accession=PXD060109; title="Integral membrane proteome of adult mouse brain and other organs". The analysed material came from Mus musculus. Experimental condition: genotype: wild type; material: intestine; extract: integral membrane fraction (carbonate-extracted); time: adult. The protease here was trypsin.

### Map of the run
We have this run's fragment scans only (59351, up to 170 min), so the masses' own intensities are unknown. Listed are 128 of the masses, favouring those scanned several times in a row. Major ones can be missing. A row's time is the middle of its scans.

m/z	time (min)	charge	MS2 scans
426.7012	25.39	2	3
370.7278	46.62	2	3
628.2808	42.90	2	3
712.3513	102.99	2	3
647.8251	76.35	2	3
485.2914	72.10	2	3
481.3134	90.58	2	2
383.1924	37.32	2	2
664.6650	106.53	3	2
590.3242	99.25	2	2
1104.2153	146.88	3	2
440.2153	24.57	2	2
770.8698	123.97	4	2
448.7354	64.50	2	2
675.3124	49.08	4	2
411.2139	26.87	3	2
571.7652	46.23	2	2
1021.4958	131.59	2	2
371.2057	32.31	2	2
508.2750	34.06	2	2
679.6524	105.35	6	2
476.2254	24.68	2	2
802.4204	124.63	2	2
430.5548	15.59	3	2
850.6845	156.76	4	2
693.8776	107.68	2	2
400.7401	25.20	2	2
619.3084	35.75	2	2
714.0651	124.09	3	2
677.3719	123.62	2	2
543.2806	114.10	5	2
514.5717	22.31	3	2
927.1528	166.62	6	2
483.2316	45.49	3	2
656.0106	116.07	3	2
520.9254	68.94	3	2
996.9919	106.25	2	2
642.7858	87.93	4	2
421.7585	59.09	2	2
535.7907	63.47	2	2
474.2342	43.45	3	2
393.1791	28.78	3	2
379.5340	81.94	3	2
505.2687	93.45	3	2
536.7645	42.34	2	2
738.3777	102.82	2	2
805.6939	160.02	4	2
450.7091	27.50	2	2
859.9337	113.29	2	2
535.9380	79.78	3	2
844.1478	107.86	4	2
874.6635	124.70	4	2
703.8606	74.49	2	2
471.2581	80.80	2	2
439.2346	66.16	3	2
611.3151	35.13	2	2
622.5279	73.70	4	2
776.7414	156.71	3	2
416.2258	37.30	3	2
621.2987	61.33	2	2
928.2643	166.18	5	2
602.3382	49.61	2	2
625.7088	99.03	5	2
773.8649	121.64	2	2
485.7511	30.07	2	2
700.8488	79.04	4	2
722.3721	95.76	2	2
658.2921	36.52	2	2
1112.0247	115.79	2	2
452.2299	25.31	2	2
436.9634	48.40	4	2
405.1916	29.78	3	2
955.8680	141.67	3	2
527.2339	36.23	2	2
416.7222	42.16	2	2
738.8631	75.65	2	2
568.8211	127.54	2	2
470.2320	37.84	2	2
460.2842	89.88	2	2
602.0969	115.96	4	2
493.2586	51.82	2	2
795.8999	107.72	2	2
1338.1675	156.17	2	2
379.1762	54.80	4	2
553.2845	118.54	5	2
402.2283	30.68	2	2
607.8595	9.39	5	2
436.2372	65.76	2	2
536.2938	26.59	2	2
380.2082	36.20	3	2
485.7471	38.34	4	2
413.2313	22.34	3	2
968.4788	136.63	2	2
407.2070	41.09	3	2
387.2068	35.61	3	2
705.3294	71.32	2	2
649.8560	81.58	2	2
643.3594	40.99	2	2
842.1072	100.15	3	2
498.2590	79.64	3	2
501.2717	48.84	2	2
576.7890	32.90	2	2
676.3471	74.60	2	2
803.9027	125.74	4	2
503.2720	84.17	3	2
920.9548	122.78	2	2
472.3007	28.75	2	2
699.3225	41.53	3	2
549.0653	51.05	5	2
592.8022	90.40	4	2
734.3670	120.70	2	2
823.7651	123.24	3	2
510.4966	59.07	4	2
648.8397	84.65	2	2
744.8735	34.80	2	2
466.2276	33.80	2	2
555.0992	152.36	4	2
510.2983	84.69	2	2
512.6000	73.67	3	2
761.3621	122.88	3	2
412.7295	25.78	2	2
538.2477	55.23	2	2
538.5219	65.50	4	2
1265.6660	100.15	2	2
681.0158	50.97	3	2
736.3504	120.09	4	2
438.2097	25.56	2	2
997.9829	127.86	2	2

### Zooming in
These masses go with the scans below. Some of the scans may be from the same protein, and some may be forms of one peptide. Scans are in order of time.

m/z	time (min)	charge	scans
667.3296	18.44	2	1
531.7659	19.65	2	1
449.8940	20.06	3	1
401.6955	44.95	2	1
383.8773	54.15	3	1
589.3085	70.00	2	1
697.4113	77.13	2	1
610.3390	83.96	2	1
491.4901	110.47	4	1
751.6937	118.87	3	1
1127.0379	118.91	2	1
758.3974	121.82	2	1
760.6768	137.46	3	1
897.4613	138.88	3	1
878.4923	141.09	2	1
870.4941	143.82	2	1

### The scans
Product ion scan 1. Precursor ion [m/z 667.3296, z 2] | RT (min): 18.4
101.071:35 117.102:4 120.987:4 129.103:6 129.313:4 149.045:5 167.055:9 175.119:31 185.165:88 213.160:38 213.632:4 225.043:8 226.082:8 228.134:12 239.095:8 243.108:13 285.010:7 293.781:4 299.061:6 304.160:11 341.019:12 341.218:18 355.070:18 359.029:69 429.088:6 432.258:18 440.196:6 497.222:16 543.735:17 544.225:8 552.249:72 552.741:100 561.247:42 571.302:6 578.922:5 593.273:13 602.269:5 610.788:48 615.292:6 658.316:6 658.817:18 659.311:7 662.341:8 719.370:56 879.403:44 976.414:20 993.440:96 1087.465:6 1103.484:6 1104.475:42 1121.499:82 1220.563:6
Ions assigned: [(175.119, "y1"), (304.160, "y2"), (432.258, "y3"), (662.341, "y5"), (719.370, "y6"), (879.403, "y7"), (440.196, "y7 2+"), (993.440, "y8"), (497.222, "y8 2+"), (1121.499, "y9"), (561.247, "y9 2+"), (1220.563, "y10"), (610.788, "y10 2+"), (213.160, "b2"), (341.218, "b3"), (615.292, "b5"), (976.414, "y8-NH3"), (1103.484, "y9-H2O"), (1104.475, "y9-NH3"), (552.249, "y9-H2O 2+"), (552.741, "y9-NH3 2+"), (602.269, "y10-NH3 2+"), (185.165, "a2"), (658.316, "precursor-H2O 2+"), (658.817, "precursor-NH3 2+"), (228.134, "VQ internal"), (243.108, "QN internal"), (101.071, "immonium Q")]
Rank 1: IVQNC[+57.0215]GTEKER
Estimated confidence: 99%
From: Metal transporter CNNM4 (Cnnm4, Q69ZF7)

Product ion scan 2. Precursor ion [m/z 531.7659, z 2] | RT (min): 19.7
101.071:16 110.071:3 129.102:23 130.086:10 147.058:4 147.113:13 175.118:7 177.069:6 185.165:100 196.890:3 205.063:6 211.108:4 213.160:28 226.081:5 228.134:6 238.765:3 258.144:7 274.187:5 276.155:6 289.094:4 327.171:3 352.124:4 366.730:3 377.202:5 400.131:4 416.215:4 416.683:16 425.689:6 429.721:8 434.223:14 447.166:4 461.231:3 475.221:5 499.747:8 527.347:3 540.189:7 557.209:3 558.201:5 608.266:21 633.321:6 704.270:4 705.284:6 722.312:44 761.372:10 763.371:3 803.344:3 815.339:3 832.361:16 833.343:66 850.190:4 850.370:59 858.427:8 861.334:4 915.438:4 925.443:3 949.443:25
Against scan 1, this peptide measures about 271.13 Da lighter. Recurring here: that scan's b2. Shifted by that mass, divided by the ion's charge: scan 1's y7 to 608.266 (y5 here), y8 to 722.312 (y6 here), y9 to 850.370 (y7 here), y9 2+ to 425.689 (y7 2+ here), y10 to 949.443 (y8 here).
Ions assigned: [(147.113, "y1"), (276.155, "y2"), (377.202, "y3"), (434.223, "y4"), (608.266, "y5"), (722.312, "y6"), (850.370, "y7"), (425.689, "y7 2+"), (949.443, "y8"), (475.221, "y8 2+"), (213.160, "b2"), (129.102, "y1-H2O"), (130.086, "y1-NH3"), (258.144, "y2-H2O"), (416.215, "y4-H2O"), (705.284, "y6-NH3"), (832.361, "y7-H2O"), (833.343, "y7-NH3"), (416.683, "y7-H2O 2+"), (185.165, "a2"), (228.134, "VQ internal"), (289.094, "NC[+71.0371] internal"), (447.166, "NC[+71.0371]GT internal"), (101.071, "immonium Q")]
Rank 1: IVQNC[+71.0371]GTEK
Estimated confidence: 90%
From: Metal transporter CNNM4 (Cnnm4, Q69ZF7) (or a close relative)

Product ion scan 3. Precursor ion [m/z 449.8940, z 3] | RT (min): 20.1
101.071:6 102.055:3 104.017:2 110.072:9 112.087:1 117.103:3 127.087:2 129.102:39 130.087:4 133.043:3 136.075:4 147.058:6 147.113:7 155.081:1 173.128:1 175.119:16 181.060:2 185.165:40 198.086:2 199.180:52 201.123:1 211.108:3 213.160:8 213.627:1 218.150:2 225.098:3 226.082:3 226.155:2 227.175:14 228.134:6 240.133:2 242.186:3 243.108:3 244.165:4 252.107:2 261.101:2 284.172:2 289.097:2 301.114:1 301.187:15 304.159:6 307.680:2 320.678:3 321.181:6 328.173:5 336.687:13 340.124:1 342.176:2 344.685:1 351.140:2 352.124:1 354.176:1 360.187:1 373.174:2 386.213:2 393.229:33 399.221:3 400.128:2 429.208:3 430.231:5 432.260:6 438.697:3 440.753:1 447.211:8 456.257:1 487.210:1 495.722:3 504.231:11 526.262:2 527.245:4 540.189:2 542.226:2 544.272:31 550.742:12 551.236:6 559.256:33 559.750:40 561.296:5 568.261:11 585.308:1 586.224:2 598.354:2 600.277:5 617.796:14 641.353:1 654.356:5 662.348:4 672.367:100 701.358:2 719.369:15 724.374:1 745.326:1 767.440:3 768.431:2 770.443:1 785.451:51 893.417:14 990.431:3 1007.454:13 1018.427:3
Compared with scan 1, the neutral mass is about 14.02 Da heavier. The peaks in common include that scan's b2, y1, y2, y3, y5 and y6. Shifted by that mass, divided by the ion's charge: that scan's y7 to 893.417, y7 2+ to 447.211, y8 to 1007.454, y8 2+ to 504.231, y9 2+ to 568.261.
Ions assigned: [(175.119, "y1"), (304.159, "y2"), (432.260, "y3"), (561.296, "y4"), (662.348, "y5"), (719.369, "y6"), (360.187, "y6 2+"), (893.417, "y7"), (447.211, "y7 2+"), (1007.454, "y8"), (504.231, "y8 2+"), (568.261, "y9 2+"), (617.796, "y10 2+"), (213.160, "b2"), (544.272, "y4-NH3"), (701.358, "y6-H2O"), (438.697, "y7-NH3 2+"), (990.431, "y8-NH3"), (495.722, "y8-NH3 2+"), (559.256, "y9-H2O 2+"), (559.750, "y9-NH3 2+"), (185.165, "a2"), (342.176, "VQN internal"), (101.071, "immonium Q"), (102.055, "immonium E"), (112.087, "immonium R-NH3")]
Rank 1: IVQNC[+71.0371]GTEKER
Estimated confidence: 90%
From: Metal transporter CNNM4 (Cnnm4, Q69ZF7)

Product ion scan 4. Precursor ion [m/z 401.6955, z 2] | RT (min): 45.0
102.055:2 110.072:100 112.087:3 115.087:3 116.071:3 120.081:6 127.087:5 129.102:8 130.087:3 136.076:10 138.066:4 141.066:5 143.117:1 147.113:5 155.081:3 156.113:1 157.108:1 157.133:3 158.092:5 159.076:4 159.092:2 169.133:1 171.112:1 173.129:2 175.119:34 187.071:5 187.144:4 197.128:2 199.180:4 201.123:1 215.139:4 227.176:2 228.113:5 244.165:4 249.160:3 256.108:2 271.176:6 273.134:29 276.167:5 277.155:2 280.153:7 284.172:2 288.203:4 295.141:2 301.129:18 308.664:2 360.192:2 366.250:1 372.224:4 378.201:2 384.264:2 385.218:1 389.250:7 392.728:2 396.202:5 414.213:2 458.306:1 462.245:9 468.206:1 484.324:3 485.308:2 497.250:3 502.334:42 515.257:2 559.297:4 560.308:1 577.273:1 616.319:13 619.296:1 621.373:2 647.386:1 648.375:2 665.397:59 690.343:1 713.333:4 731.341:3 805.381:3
Ions assigned: [(175.119, "y1"), (276.167, "y2"), (462.245, "y3"), (559.297, "y4"), (280.153, "y4 2+"), (616.319, "y5"), (308.664, "y5 2+"), (731.341, "y6"), (187.071, "b2"), (157.108, "y1-H2O"), (158.092, "y1-NH3"), (713.333, "y6-H2O"), (159.076, "a2"), (112.087, "immonium R-NH3"), (159.092, "immonium W")]
Rank 1: ADGPWTR
Estimated confidence: 99%
From: Metal transporter CNNM4 (Cnnm4, Q69ZF7)

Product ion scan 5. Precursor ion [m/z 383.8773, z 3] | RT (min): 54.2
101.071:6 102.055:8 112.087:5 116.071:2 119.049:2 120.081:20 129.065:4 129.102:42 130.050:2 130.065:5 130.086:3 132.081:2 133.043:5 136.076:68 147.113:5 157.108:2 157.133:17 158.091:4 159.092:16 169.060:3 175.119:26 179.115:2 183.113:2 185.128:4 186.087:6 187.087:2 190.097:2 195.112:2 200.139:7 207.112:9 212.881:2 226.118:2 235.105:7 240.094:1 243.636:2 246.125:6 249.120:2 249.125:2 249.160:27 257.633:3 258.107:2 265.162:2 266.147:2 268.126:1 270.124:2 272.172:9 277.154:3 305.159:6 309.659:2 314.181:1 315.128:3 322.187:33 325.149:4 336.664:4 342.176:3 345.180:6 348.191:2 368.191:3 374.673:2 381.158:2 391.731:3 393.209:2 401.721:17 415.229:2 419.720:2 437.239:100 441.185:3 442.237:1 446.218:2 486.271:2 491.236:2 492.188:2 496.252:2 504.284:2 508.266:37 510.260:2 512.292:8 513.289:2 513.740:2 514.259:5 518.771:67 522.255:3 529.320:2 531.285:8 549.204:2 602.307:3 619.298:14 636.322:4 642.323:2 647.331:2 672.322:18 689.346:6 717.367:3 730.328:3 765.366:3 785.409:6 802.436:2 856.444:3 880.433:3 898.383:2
Ions assigned: [(175.119, "y1"), (272.172, "y2"), (529.320, "y4"), (265.162, "y4 2+"), (689.346, "y5"), (345.180, "y5 2+"), (802.436, "y6"), (401.721, "y6 2+"), (437.239, "y7 2+"), (518.771, "y8 2+"), (277.154, "b2"), (348.191, "b3"), (157.108, "y1-H2O"), (158.091, "y1-NH3"), (512.292, "y4-NH3"), (672.322, "y5-NH3"), (336.664, "y5-NH3 2+"), (785.409, "y6-NH3"), (393.209, "y6-NH3 2+"), (856.444, "y7-NH3"), (510.260, "y8-NH3 2+"), (249.160, "a2"), (157.133, "AL-CO internal"), (185.128, "AL internal"), (207.112, "YA-CO internal"), (235.105, "YA internal"), (112.087, "immonium R-NH3"), (133.043, "immonium C(cam)"), (136.076, "immonium Y")]
Rank 1: LYALC[+57.0215]TRPR
Estimated confidence: 99%
From: Metal transporter CNNM4 (Cnnm4, Q69ZF7)

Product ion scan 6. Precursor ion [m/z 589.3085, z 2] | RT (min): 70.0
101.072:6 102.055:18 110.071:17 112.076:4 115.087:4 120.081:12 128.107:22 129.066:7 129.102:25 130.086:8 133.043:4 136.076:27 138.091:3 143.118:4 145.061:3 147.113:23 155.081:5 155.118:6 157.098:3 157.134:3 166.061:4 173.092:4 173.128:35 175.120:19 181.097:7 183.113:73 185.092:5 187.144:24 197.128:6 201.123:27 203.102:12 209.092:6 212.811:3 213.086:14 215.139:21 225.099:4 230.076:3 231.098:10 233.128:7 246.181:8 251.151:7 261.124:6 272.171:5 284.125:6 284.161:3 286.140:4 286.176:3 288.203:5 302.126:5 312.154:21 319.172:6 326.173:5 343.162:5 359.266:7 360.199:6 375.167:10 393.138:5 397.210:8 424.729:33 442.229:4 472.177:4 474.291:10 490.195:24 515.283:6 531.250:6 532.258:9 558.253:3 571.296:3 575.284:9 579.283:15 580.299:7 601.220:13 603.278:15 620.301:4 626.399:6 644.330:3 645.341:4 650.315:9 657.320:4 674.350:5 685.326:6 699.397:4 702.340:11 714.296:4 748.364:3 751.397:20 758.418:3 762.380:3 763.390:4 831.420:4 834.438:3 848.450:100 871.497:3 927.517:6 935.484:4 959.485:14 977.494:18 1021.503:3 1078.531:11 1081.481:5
Ions assigned: [(147.113, "y1"), (246.181, "y2"), (359.266, "y3"), (474.291, "y4"), (751.397, "y6"), (848.450, "y7"), (424.729, "y7 2+"), (977.494, "y8"), (1078.531, "y9"), (201.123, "b2"), (129.102, "y1-H2O"), (130.086, "y1-NH3"), (831.420, "y7-NH3"), (959.485, "y8-H2O"), (183.113, "b2-H2O"), (312.154, "b3-H2O"), (173.128, "a2"), (580.299, "precursor-H2O 2+"), (203.102, "TE-CO internal"), (213.086, "TE-H2O internal"), (230.076, "ND internal"), (231.098, "TE internal"), (233.128, "PY-CO internal"), (261.124, "PY internal"), (343.162, "NDL internal"), (375.167, "PYN internal"), (393.138, "YND internal"), (442.229, "NDLV internal"), (490.195, "PYND internal"), (603.278, "PYNDL internal"), (702.340, "PYNDLV internal"), (102.055, "immonium E"), (136.076, "immonium Y")]
Rank 1: VTEPYNDLVK
Estimated confidence: 99%
From: Metal transporter CNNM4 (Cnnm4, Q69ZF7)

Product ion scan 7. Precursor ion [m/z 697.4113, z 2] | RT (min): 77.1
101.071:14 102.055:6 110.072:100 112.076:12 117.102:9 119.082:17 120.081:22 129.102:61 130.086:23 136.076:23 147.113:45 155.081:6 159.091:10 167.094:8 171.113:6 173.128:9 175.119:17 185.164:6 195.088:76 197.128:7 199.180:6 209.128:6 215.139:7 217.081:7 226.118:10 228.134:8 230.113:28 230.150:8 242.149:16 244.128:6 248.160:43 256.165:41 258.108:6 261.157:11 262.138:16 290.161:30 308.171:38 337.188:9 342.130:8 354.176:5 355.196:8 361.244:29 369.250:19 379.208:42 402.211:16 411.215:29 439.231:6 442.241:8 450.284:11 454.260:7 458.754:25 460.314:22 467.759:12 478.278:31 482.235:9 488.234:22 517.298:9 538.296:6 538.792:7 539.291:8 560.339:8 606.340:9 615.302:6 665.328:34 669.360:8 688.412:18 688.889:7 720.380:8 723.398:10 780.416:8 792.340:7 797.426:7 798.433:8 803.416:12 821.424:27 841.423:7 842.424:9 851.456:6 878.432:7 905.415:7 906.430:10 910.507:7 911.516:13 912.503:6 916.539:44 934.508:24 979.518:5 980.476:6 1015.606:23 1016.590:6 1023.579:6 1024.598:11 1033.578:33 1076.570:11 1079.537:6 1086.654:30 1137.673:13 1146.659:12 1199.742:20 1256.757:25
Ions assigned: [(147.113, "y1"), (248.160, "y2"), (361.244, "y3"), (460.314, "y4"), (916.539, "y9"), (1015.606, "y10"), (1086.654, "y11"), (1199.742, "y12"), (1256.757, "y13"), (195.088, "b2"), (308.171, "b3"), (379.208, "b4"), (478.278, "b5"), (606.340, "b7"), (720.380, "b8"), (821.424, "b9"), (411.215, "b9 2+"), (934.508, "b10"), (467.759, "b10 2+"), (1033.578, "b11"), (517.298, "b11 2+"), (1146.659, "b12"), (129.102, "y1-H2O"), (130.086, "y1-NH3"), (230.150, "y2-H2O"), (290.161, "b3-H2O"), (803.416, "b9-H2O"), (402.211, "b9-H2O 2+"), (458.754, "b10-H2O 2+"), (167.094, "a2"), (450.284, "a5"), (688.412, "precursor-H2O 2+"), (688.889, "precursor-NH3 2+"), (171.113, "GL internal"), (197.128, "TI-H2O internal"), (215.139, "TI internal"), (228.134, "AVG internal"), (242.149, "GLA internal"), (110.072, "immonium H")]
Rank 1: HGLAVGANTIVLTK
Estimated confidence: 99%
From: Metal transporter CNNM4 (Cnnm4, Q69ZF7)

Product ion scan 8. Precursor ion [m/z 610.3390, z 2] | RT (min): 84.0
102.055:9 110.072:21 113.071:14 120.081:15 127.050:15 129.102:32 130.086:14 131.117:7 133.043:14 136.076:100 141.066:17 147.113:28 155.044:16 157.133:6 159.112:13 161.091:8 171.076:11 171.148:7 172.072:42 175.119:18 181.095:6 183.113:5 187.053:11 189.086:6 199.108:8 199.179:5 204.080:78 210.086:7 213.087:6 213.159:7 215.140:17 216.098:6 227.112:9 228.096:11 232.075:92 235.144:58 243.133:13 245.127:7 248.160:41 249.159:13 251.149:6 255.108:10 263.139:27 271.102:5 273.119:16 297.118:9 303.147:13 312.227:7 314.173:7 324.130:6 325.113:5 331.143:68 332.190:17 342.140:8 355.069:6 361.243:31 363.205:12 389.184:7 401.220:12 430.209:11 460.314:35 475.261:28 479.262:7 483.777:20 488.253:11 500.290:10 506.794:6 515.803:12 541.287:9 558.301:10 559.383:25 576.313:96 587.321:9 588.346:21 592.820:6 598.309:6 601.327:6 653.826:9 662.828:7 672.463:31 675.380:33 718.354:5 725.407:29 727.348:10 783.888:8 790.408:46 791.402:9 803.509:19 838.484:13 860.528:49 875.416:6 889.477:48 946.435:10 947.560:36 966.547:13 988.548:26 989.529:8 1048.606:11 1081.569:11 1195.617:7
Ions assigned: [(147.113, "y1"), (248.160, "y2"), (361.243, "y3"), (460.314, "y4"), (559.383, "y5"), (672.463, "y6"), (803.509, "y7"), (860.528, "y8"), (947.560, "y9"), (1048.606, "y10"), (172.072, "b2"), (273.119, "b3"), (129.102, "y1-H2O"), (130.086, "y1-NH3"), (515.803, "y10-H2O 2+"), (155.044, "b2-NH3"), (255.108, "b3-H2O"), (342.140, "b4-H2O"), (245.127, "a3"), (601.327, "precursor-H2O 2+"), (312.227, "LVV internal"), (389.184, "SGML internal"), (401.220, "GMLV internal")]
Rank 1: GNTSGMLVVITK
Estimated confidence: 99%
From: Metal transporter CNNM4 (Cnnm4, Q69ZF7)
Probably co-isolated: C[+57.0215]AVVDVPFGGAK, charge 2, m/z 610.31; its peaks: b2 232.075, b3 331.143, y4 332.190, b4 430.209, y5 479.262, y6 576.313, y7 675.380, y8 790.408, y9 889.477, y10 988.548

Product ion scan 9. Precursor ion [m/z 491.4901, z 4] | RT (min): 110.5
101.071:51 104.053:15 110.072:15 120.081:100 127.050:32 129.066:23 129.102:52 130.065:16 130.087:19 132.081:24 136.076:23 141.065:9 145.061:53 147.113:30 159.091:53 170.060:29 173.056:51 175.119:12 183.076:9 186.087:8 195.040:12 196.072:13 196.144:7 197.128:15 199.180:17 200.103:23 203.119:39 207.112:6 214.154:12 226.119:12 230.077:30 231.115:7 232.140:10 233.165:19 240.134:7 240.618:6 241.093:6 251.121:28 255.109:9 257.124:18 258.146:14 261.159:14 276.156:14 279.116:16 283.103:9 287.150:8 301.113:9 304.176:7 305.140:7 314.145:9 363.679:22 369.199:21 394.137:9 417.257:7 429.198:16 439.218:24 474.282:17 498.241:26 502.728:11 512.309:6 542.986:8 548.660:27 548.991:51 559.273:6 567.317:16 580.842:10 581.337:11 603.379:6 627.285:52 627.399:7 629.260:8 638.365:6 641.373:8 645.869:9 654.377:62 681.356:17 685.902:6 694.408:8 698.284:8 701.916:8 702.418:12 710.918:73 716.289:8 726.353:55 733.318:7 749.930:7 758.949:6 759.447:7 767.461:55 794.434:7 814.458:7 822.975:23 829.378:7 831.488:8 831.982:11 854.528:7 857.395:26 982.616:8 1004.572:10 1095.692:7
Ions assigned: [(175.119, "y1"), (232.140, "y2"), (369.199, "y3"), (498.241, "y4"), (627.285, "y5"), (314.145, "y5 2+"), (726.353, "y6"), (363.679, "y6 2+"), (857.395, "y7"), (429.198, "y7 2+"), (502.728, "y8 2+"), (559.273, "y9 2+"), (733.318, "b6"), (240.618, "y4-H2O 2+"), (305.140, "y5-H2O 2+"), (257.124, "b4-H2O 2+"), (629.260, "b5-NH3"), (716.289, "b6-NH3"), (829.378, "b7-NH3"), (104.053, "immonium M"), (110.072, "immonium H"), (120.081, "immonium F"), (159.091, "immonium W")]
Rank 1: WTDKDSLLFMVEEHGR
Estimated confidence: 99%
From: Metal transporter CNNM4 (Cnnm4, Q69ZF7)
Probably co-isolated: DGGAQLLFRPLLNKYEK, charge 4, m/z 491.28; its peaks: y1 147.113, b2 173.056, b3 230.077, y2 276.156, b4 301.113, y3 439.218, y5 681.356, y8 1004.572

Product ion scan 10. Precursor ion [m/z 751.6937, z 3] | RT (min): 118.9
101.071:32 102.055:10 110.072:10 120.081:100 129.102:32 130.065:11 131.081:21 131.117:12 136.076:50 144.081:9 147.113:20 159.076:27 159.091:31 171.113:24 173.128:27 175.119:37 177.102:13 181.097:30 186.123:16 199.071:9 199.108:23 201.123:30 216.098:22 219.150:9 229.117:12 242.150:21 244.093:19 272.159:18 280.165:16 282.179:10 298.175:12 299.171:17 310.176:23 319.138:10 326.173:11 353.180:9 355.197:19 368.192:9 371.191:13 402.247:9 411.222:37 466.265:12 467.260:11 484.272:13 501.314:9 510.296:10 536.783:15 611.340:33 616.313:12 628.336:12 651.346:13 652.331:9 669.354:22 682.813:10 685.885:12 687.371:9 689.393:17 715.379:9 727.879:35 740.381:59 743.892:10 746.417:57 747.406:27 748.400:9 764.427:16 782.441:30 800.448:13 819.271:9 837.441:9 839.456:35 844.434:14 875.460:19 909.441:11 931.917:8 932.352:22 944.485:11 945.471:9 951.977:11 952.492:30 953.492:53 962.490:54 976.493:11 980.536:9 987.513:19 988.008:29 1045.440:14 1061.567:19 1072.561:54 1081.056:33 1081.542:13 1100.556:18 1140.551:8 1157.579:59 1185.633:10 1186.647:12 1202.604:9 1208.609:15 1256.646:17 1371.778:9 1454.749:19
Ions assigned: [(175.119, "y1"), (402.247, "y3"), (501.314, "y4"), (689.393, "y6"), (746.417, "y7"), (875.460, "y8"), (962.490, "y9"), (1061.567, "y10"), (1208.609, "y11"), (819.271, "b8"), (932.352, "b9"), (1045.440, "b10"), (944.485, "y9-H2O"), (945.471, "y9-NH3"), (102.055, "immonium E"), (120.081, "immonium F")]
Rank 1: SC[+57.0215]GMNPDGIIFVSEGSTVNLR
Estimated confidence: 99%
From: Metal transporter CNNM4 (Cnnm4, Q69ZF7)
Probably co-isolated: LGQSVTTIPTVGFNVETVTYK, charge 3, m/z 752.07; its peaks: y1 147.113, b2 171.113, b3 299.171, y2 310.176, y3 411.222, y4 510.296, y5 611.340, b7 687.371, y6 740.381, b8 800.448, y7 839.456, y8 953.492, y9 1100.556, y10 1157.579, y11 1256.646, y13 1454.749

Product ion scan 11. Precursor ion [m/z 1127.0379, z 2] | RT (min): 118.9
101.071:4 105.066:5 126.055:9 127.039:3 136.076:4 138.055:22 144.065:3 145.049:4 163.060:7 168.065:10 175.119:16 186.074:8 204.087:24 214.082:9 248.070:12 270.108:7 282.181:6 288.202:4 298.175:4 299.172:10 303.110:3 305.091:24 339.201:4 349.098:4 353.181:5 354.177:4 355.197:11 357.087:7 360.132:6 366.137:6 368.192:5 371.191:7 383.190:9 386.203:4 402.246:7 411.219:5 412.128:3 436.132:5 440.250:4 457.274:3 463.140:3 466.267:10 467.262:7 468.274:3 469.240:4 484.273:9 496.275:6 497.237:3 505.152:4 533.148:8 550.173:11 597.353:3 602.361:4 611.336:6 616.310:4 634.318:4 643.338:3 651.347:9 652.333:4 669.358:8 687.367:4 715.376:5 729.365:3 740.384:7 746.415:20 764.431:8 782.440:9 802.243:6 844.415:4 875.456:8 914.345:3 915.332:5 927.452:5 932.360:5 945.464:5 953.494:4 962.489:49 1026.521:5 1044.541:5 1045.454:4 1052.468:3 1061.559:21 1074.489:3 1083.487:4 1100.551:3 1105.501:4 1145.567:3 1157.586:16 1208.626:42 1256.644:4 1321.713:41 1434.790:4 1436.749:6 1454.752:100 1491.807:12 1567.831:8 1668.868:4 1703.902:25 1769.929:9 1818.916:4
The same neutral mass as scan 10, in a different charge state and at about the same time. Recurring here: scan 10's b9, y1, y3, y7, y8, y9, y10 and y11.
Ions assigned: [(175.119, "y1"), (288.202, "y2"), (402.246, "y3"), (602.361, "y5"), (746.415, "y7"), (875.456, "y8"), (962.489, "y9"), (1061.559, "y10"), (1208.626, "y11"), (1321.713, "y12"), (1434.790, "y13"), (1491.807, "y14"), (1703.902, "y16"), (248.070, "b2"), (305.091, "b3"), (436.132, "b4"), (550.173, "b5"), (932.360, "b9"), (945.464, "y9-NH3"), (1044.541, "y10-NH3"), (533.148, "b5-NH3"), (802.243, "b8-NH3"), (914.345, "b9-H2O"), (915.332, "b9-NH3"), (270.108, "PDG internal"), (303.110, "GMN internal"), (349.098, "C[+57.0215]GM internal"), (383.190, "PDGI internal"), (463.140, "C[+57.0215]GMN internal"), (496.275, "PDGII internal")]
Rank 1: SC[+57.0215]GMNPDGIIFVSEGSTVNLR
Estimated confidence: 99%
From: Metal transporter CNNM4 (Cnnm4, Q69ZF7)
Probably co-isolated: LGQSVTTIPTVGFNVETVTYK, charge 2, m/z 1127.60; its peaks: b3 299.172, b4 386.203, y5 611.336, b7 687.367, y6 740.384, y8 953.494, y10 1157.586, y11 1256.644, y13 1454.752, y14 1567.831, y16 1769.929

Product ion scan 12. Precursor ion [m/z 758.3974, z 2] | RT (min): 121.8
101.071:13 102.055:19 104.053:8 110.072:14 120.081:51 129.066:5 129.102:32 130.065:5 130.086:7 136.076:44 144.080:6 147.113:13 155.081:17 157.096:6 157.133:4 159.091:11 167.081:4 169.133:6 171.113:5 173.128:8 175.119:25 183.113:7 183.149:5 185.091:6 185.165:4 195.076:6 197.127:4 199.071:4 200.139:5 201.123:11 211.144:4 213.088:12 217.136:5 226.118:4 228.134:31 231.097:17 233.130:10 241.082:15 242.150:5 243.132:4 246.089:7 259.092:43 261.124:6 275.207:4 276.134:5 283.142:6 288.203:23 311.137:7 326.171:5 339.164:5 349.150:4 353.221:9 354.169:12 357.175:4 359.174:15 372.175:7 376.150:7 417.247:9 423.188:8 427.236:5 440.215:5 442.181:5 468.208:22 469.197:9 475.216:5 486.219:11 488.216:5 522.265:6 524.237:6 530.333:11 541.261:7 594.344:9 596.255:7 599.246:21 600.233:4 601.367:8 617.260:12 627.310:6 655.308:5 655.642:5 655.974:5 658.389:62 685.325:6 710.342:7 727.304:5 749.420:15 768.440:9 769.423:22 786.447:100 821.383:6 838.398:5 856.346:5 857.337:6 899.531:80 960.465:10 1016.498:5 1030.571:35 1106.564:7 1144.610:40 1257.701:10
Ions assigned: [(175.119, "y1"), (288.203, "y2"), (417.247, "y3"), (530.333, "y4"), (601.367, "y5"), (658.389, "y6"), (786.447, "y7"), (899.531, "y8"), (1030.571, "y9"), (1144.610, "y10"), (1257.701, "y11"), (259.092, "b2"), (372.175, "b3"), (486.219, "b4"), (617.260, "b5"), (768.440, "y7-H2O"), (769.423, "y7-NH3"), (241.082, "b2-H2O"), (354.169, "b3-H2O"), (468.208, "b4-H2O"), (469.197, "b4-NH3"), (599.246, "b5-H2O"), (600.233, "b5-NH3"), (102.055, "a1"), (231.097, "a2"), (129.066, "GA internal"), (200.139, "LN-CO internal"), (228.134, "LN internal"), (242.150, "IQ internal"), (243.132, "EL internal"), (246.089, "NM internal"), (339.164, "ELN-H2O internal"), (357.175, "ELN internal"), (359.174, "LNM internal"), (488.216, "ELNM internal"), (101.071, "immonium Q"), (104.053, "immonium M")]
Rank 1: EELNMIQGALELR
Estimated confidence: 99%
From: Metal transporter CNNM4 (Cnnm4, Q69ZF7)

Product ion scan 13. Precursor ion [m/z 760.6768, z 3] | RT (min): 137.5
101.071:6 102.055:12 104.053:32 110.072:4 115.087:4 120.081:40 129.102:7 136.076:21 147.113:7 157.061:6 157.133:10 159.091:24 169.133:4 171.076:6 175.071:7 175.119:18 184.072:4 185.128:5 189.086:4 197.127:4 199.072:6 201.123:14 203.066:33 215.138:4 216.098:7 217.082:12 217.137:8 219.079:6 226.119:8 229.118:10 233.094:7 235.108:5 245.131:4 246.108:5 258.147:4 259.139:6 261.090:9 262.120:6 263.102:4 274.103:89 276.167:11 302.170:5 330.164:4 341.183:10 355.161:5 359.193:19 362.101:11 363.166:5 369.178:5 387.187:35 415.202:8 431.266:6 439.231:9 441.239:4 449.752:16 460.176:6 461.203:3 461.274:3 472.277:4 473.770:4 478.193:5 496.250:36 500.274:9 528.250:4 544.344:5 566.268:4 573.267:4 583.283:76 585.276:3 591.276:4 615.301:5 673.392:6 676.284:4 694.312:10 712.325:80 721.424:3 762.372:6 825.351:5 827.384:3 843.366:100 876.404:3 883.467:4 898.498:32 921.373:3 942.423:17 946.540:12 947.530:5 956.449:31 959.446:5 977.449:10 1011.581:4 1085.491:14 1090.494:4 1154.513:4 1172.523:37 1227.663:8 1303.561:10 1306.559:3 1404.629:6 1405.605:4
Ions assigned: [(175.119, "y1"), (276.167, "y2"), (439.231, "y3"), (496.250, "y4"), (583.283, "y5"), (712.325, "y6"), (843.366, "y7"), (956.449, "y8"), (1085.491, "y9"), (1172.523, "y10"), (1303.561, "y11"), (203.066, "b2"), (274.103, "b3"), (387.187, "b4"), (500.274, "b5"), (615.301, "b6"), (762.372, "b7"), (876.404, "b8"), (977.449, "b9"), (259.139, "y2-NH3"), (694.312, "y6-H2O"), (825.351, "y7-H2O"), (1154.513, "y10-H2O"), (369.178, "b4-H2O"), (959.446, "b9-H2O"), (1090.494, "b10-H2O"), (1306.559, "b12-H2O"), (175.071, "a2"), (246.108, "a3"), (359.193, "a4"), (472.277, "a5"), (157.133, "AI-CO internal"), (185.128, "AI internal"), (189.086, "SE-CO internal"), (199.072, "SE-H2O internal"), (201.123, "LD-CO internal"), (216.098, "NT internal"), (217.082, "SE internal"), (217.137, "IM-CO internal"), (219.079, "MS internal"), (229.118, "LD internal"), (233.094, "TM internal"), (235.108, "DF-CO internal"), (245.131, "IM internal"), (261.090, "ME internal"), (262.120, "FN internal"), (263.102, "DF internal"), (330.164, "SEI internal"), (363.166, "FNT internal"), (461.203, "MSEI internal"), (478.193, "DFNT internal"), (102.055, "immonium E"), (104.053, "immonium M"), (120.081, "immonium F"), (136.076, "immonium Y")]
Rank 1: SDAILDFNTMSEIMESGYTR
Estimated confidence: 99%
From: Metal transporter CNNM4 (Cnnm4, Q69ZF7)
Probably co-isolated: DMDLIDVNEAFAPQFLSVQK, charge 3, m/z 760.71; its peaks: y1 147.113, b3 362.101, y4 461.274, y6 721.424, y8 946.540

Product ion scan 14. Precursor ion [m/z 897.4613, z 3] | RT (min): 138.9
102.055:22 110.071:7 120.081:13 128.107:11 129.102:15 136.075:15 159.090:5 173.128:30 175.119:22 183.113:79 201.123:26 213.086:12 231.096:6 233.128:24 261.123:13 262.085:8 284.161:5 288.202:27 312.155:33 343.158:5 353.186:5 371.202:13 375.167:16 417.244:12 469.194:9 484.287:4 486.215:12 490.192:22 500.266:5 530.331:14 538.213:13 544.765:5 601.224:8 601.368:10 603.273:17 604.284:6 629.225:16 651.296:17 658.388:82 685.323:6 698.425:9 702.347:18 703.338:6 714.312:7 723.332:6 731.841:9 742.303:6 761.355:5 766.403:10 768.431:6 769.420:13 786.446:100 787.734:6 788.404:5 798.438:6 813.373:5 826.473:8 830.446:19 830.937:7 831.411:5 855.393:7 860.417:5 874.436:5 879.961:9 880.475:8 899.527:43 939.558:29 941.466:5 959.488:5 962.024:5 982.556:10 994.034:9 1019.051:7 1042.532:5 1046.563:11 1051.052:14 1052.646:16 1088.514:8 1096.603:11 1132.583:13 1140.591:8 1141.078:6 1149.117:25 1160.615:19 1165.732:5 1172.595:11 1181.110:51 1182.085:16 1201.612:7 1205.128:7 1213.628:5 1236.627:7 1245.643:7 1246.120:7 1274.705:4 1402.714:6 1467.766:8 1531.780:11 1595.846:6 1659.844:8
Against scan 12, this peptide measures about 1174.58 Da heavier. The peaks in common include that scan's y1, y2, y3, y4, y5, y6, y7 and y8.
Ions assigned: [(175.119, "y1"), (288.202, "y2"), (417.244, "y3"), (530.331, "y4"), (601.368, "y5"), (658.388, "y6"), (786.446, "y7"), (899.527, "y8"), (1046.563, "y9"), (1160.615, "y10"), (1402.714, "y12"), (1531.780, "y13"), (766.403, "y13 2+"), (1659.844, "y14"), (830.446, "y14 2+"), (879.961, "y15 2+"), (994.034, "y17 2+"), (1051.052, "y18 2+"), (1132.583, "y19 2+"), (1181.110, "y20 2+"), (1245.643, "y21 2+"), (201.123, "b2"), (768.431, "y7-H2O"), (769.420, "y7-NH3"), (798.438, "y14-CH4SO 2+"), (1019.051, "y18-CH4SO 2+"), (1042.532, "y18-NH3 2+"), (1149.117, "y20-CH4SO 2+"), (1172.595, "y20-NH3 2+"), (1213.628, "y21-CH4SO 2+"), (1236.627, "y21-H2O 2+"), (183.113, "b2-H2O"), (312.155, "b3-H2O"), (173.128, "a2"), (213.086, "TE-H2O internal"), (231.096, "TE internal"), (233.128, "PY-CO internal"), (261.123, "PY internal"), (262.085, "NM[+15.9949] internal"), (375.167, "PYN internal"), (490.192, "PYND internal"), (603.273, "PYNDL internal"), (702.347, "PYNDLV internal"), (102.055, "immonium E"), (136.075, "immonium Y")]
Rank 1: VTEPYNDLVKEELNM[+15.9949]IQGALELR
Estimated confidence: 99%
From: Metal transporter CNNM4 (Cnnm4, Q69ZF7)

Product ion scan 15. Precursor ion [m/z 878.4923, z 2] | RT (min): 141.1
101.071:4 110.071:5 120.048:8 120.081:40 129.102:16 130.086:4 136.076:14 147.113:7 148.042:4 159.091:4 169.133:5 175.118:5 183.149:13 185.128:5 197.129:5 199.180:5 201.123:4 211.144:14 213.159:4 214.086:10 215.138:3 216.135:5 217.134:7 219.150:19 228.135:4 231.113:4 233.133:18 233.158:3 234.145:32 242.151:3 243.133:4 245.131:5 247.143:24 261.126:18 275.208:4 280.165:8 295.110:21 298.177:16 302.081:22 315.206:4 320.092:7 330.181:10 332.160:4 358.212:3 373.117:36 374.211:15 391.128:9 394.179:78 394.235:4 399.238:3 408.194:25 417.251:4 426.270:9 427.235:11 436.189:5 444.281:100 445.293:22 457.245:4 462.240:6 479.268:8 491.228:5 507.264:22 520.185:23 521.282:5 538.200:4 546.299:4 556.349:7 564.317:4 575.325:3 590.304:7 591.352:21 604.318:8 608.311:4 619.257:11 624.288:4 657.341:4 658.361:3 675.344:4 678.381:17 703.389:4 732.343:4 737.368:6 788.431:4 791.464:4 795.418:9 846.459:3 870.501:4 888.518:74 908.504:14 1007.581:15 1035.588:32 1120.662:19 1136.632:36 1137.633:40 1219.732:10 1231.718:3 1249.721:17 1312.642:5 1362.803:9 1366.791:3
Ions assigned: [(147.113, "y1"), (234.145, "y2"), (444.281, "y4"), (591.352, "y5"), (678.381, "y6"), (791.464, "y7"), (888.518, "y8"), (1035.588, "y9"), (1136.632, "y10"), (1249.721, "y11"), (1362.803, "y12"), (247.143, "b2"), (394.179, "b3"), (507.264, "b4"), (129.102, "y1-H2O"), (130.086, "y1-NH3"), (216.135, "y2-H2O"), (426.270, "y4-H2O"), (870.501, "y8-H2O"), (1231.718, "y11-H2O"), (330.181, "b3-CH4SO"), (556.349, "b5-CH4SO"), (703.389, "b6-H2O"), (219.150, "a2"), (479.268, "a4"), (183.149, "PL-CO internal"), (197.129, "LT-H2O internal"), (201.123, "LS internal"), (211.144, "PL internal"), (215.138, "LT internal"), (233.133, "M[+15.9949]L-CO internal"), (261.126, "M[+15.9949]L internal"), (280.165, "PLS-H2O internal"), (295.110, "FM[+15.9949] internal"), (298.177, "PLS internal"), (332.160, "SFP internal"), (358.212, "FPL internal"), (374.211, "M[+15.9949]LL internal"), (408.194, "FM[+15.9949]L internal"), (521.282, "FM[+15.9949]LL internal"), (120.081, "immonium F"), (1137.633, "y10 M+1")]
Rank 1: VFM[+15.9949]LLTFPLSFPISK
Estimated confidence: 99%
From: Metal transporter CNNM4 (Cnnm4, Q69ZF7)

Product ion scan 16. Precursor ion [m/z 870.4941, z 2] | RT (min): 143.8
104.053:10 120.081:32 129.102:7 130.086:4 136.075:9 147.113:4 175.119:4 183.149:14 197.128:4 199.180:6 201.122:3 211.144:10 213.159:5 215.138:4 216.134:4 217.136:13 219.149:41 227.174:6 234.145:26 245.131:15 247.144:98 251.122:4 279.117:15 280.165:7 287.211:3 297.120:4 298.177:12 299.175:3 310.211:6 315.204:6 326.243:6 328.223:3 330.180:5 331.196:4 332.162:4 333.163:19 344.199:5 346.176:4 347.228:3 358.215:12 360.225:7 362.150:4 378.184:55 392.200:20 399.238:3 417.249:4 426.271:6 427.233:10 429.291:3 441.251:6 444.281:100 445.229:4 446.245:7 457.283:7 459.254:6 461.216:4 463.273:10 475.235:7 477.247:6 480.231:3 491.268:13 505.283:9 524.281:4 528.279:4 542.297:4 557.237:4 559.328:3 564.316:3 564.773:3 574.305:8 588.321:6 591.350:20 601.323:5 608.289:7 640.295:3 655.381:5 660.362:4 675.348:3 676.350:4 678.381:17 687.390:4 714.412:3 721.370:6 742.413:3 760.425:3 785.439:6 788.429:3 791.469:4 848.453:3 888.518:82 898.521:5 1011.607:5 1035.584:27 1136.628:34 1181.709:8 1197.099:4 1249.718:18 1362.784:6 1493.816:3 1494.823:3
Relative to scan 15, this peptide measures about 16.00 Da lighter. Recurring here: scan 15's y4, y5, y6, y7, y8, y9, y10 and y11. Moved by the same mass: scan 15's b3 to 378.184, b4 to 491.268.
Ions assigned: [(147.113, "y1"), (234.145, "y2"), (347.228, "y3"), (444.281, "y4"), (591.350, "y5"), (678.381, "y6"), (791.469, "y7"), (888.518, "y8"), (1035.584, "y9"), (1136.628, "y10"), (1249.718, "y11"), (247.144, "b2"), (378.184, "b3"), (491.268, "b4"), (129.102, "y1-H2O"), (130.086, "y1-NH3"), (216.134, "y2-H2O"), (426.271, "y4-H2O"), (687.390, "b6-H2O"), (219.149, "a2"), (463.273, "a4"), (183.149, "PL-CO internal"), (197.128, "LT-H2O internal"), (199.180, "LL-CO internal"), (201.122, "LS internal"), (211.144, "PL internal"), (215.138, "LT internal"), (217.136, "ML-CO internal"), (227.174, "LL internal"), (245.131, "ML internal"), (251.122, "FM-CO internal"), (279.117, "FM internal"), (280.165, "PLS-H2O internal"), (298.177, "PLS internal"), (310.211, "LLT-H2O internal"), (328.223, "LLT internal"), (332.162, "SFP internal"), (346.176, "TFP internal"), (358.215, "MLL internal"), (392.200, "FML internal"), (505.283, "FMLL internal"), (542.297, "PLSFP internal"), (655.381, "PLSFPI internal"), (104.053, "immonium M"), (120.081, "immonium F")]
Rank 1: VFMLLTFPLSFPISK
Estimated confidence: 99%
From: Metal transporter CNNM4 (Cnnm4, Q69ZF7)

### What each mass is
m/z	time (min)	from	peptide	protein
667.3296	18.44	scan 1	IVQNC[+57.0215]GTEKER	Cnnm4
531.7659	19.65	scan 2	IVQNC[+71.0371]GTEK	Cnnm4 (or a close relative)
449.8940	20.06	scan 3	IVQNC[+71.0371]GTEKER	Cnnm4
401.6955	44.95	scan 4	ADGPWTR	Cnnm4
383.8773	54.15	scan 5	LYALC[+57.0215]TRPR	Cnnm4
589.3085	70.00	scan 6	VTEPYNDLVK	Cnnm4
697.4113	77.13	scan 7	HGLAVGANTIVLTK	Cnnm4
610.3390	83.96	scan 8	GNTSGMLVVITK	Cnnm4
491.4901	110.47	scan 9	WTDKDSLLFMVEEHGR	Cnnm4
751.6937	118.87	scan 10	SC[+57.0215]GMNPDGIIFVSEGSTVNLR	Cnnm4
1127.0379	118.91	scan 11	SC[+57.0215]GMNPDGIIFVSEGSTVNLR	Cnnm4
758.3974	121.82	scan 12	EELNMIQGALELR	Cnnm4
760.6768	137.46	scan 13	SDAILDFNTMSEIMESGYTR	Cnnm4
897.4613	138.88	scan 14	VTEPYNDLVKEELNM[+15.9949]IQGALELR	Cnnm4
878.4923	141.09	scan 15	VFM[+15.9949]LLTFPLSFPISK	Cnnm4
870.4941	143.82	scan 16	VFMLLTFPLSFPISK	Cnnm4

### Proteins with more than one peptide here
- Scans 1, 2, 3, 4, 5, 6, 7, 8, 9, 10, 11, 12, 13, 14, 15 and 16: 13 peptides of Metal transporter CNNM4 (Cnnm4, Q69ZF7). These scans cover residues 54-74, 123-134, 144-175, 213-223, 291-319, 344-366 and 385-404 of its 771 residues. 1 of the peptides could also come from a close relative.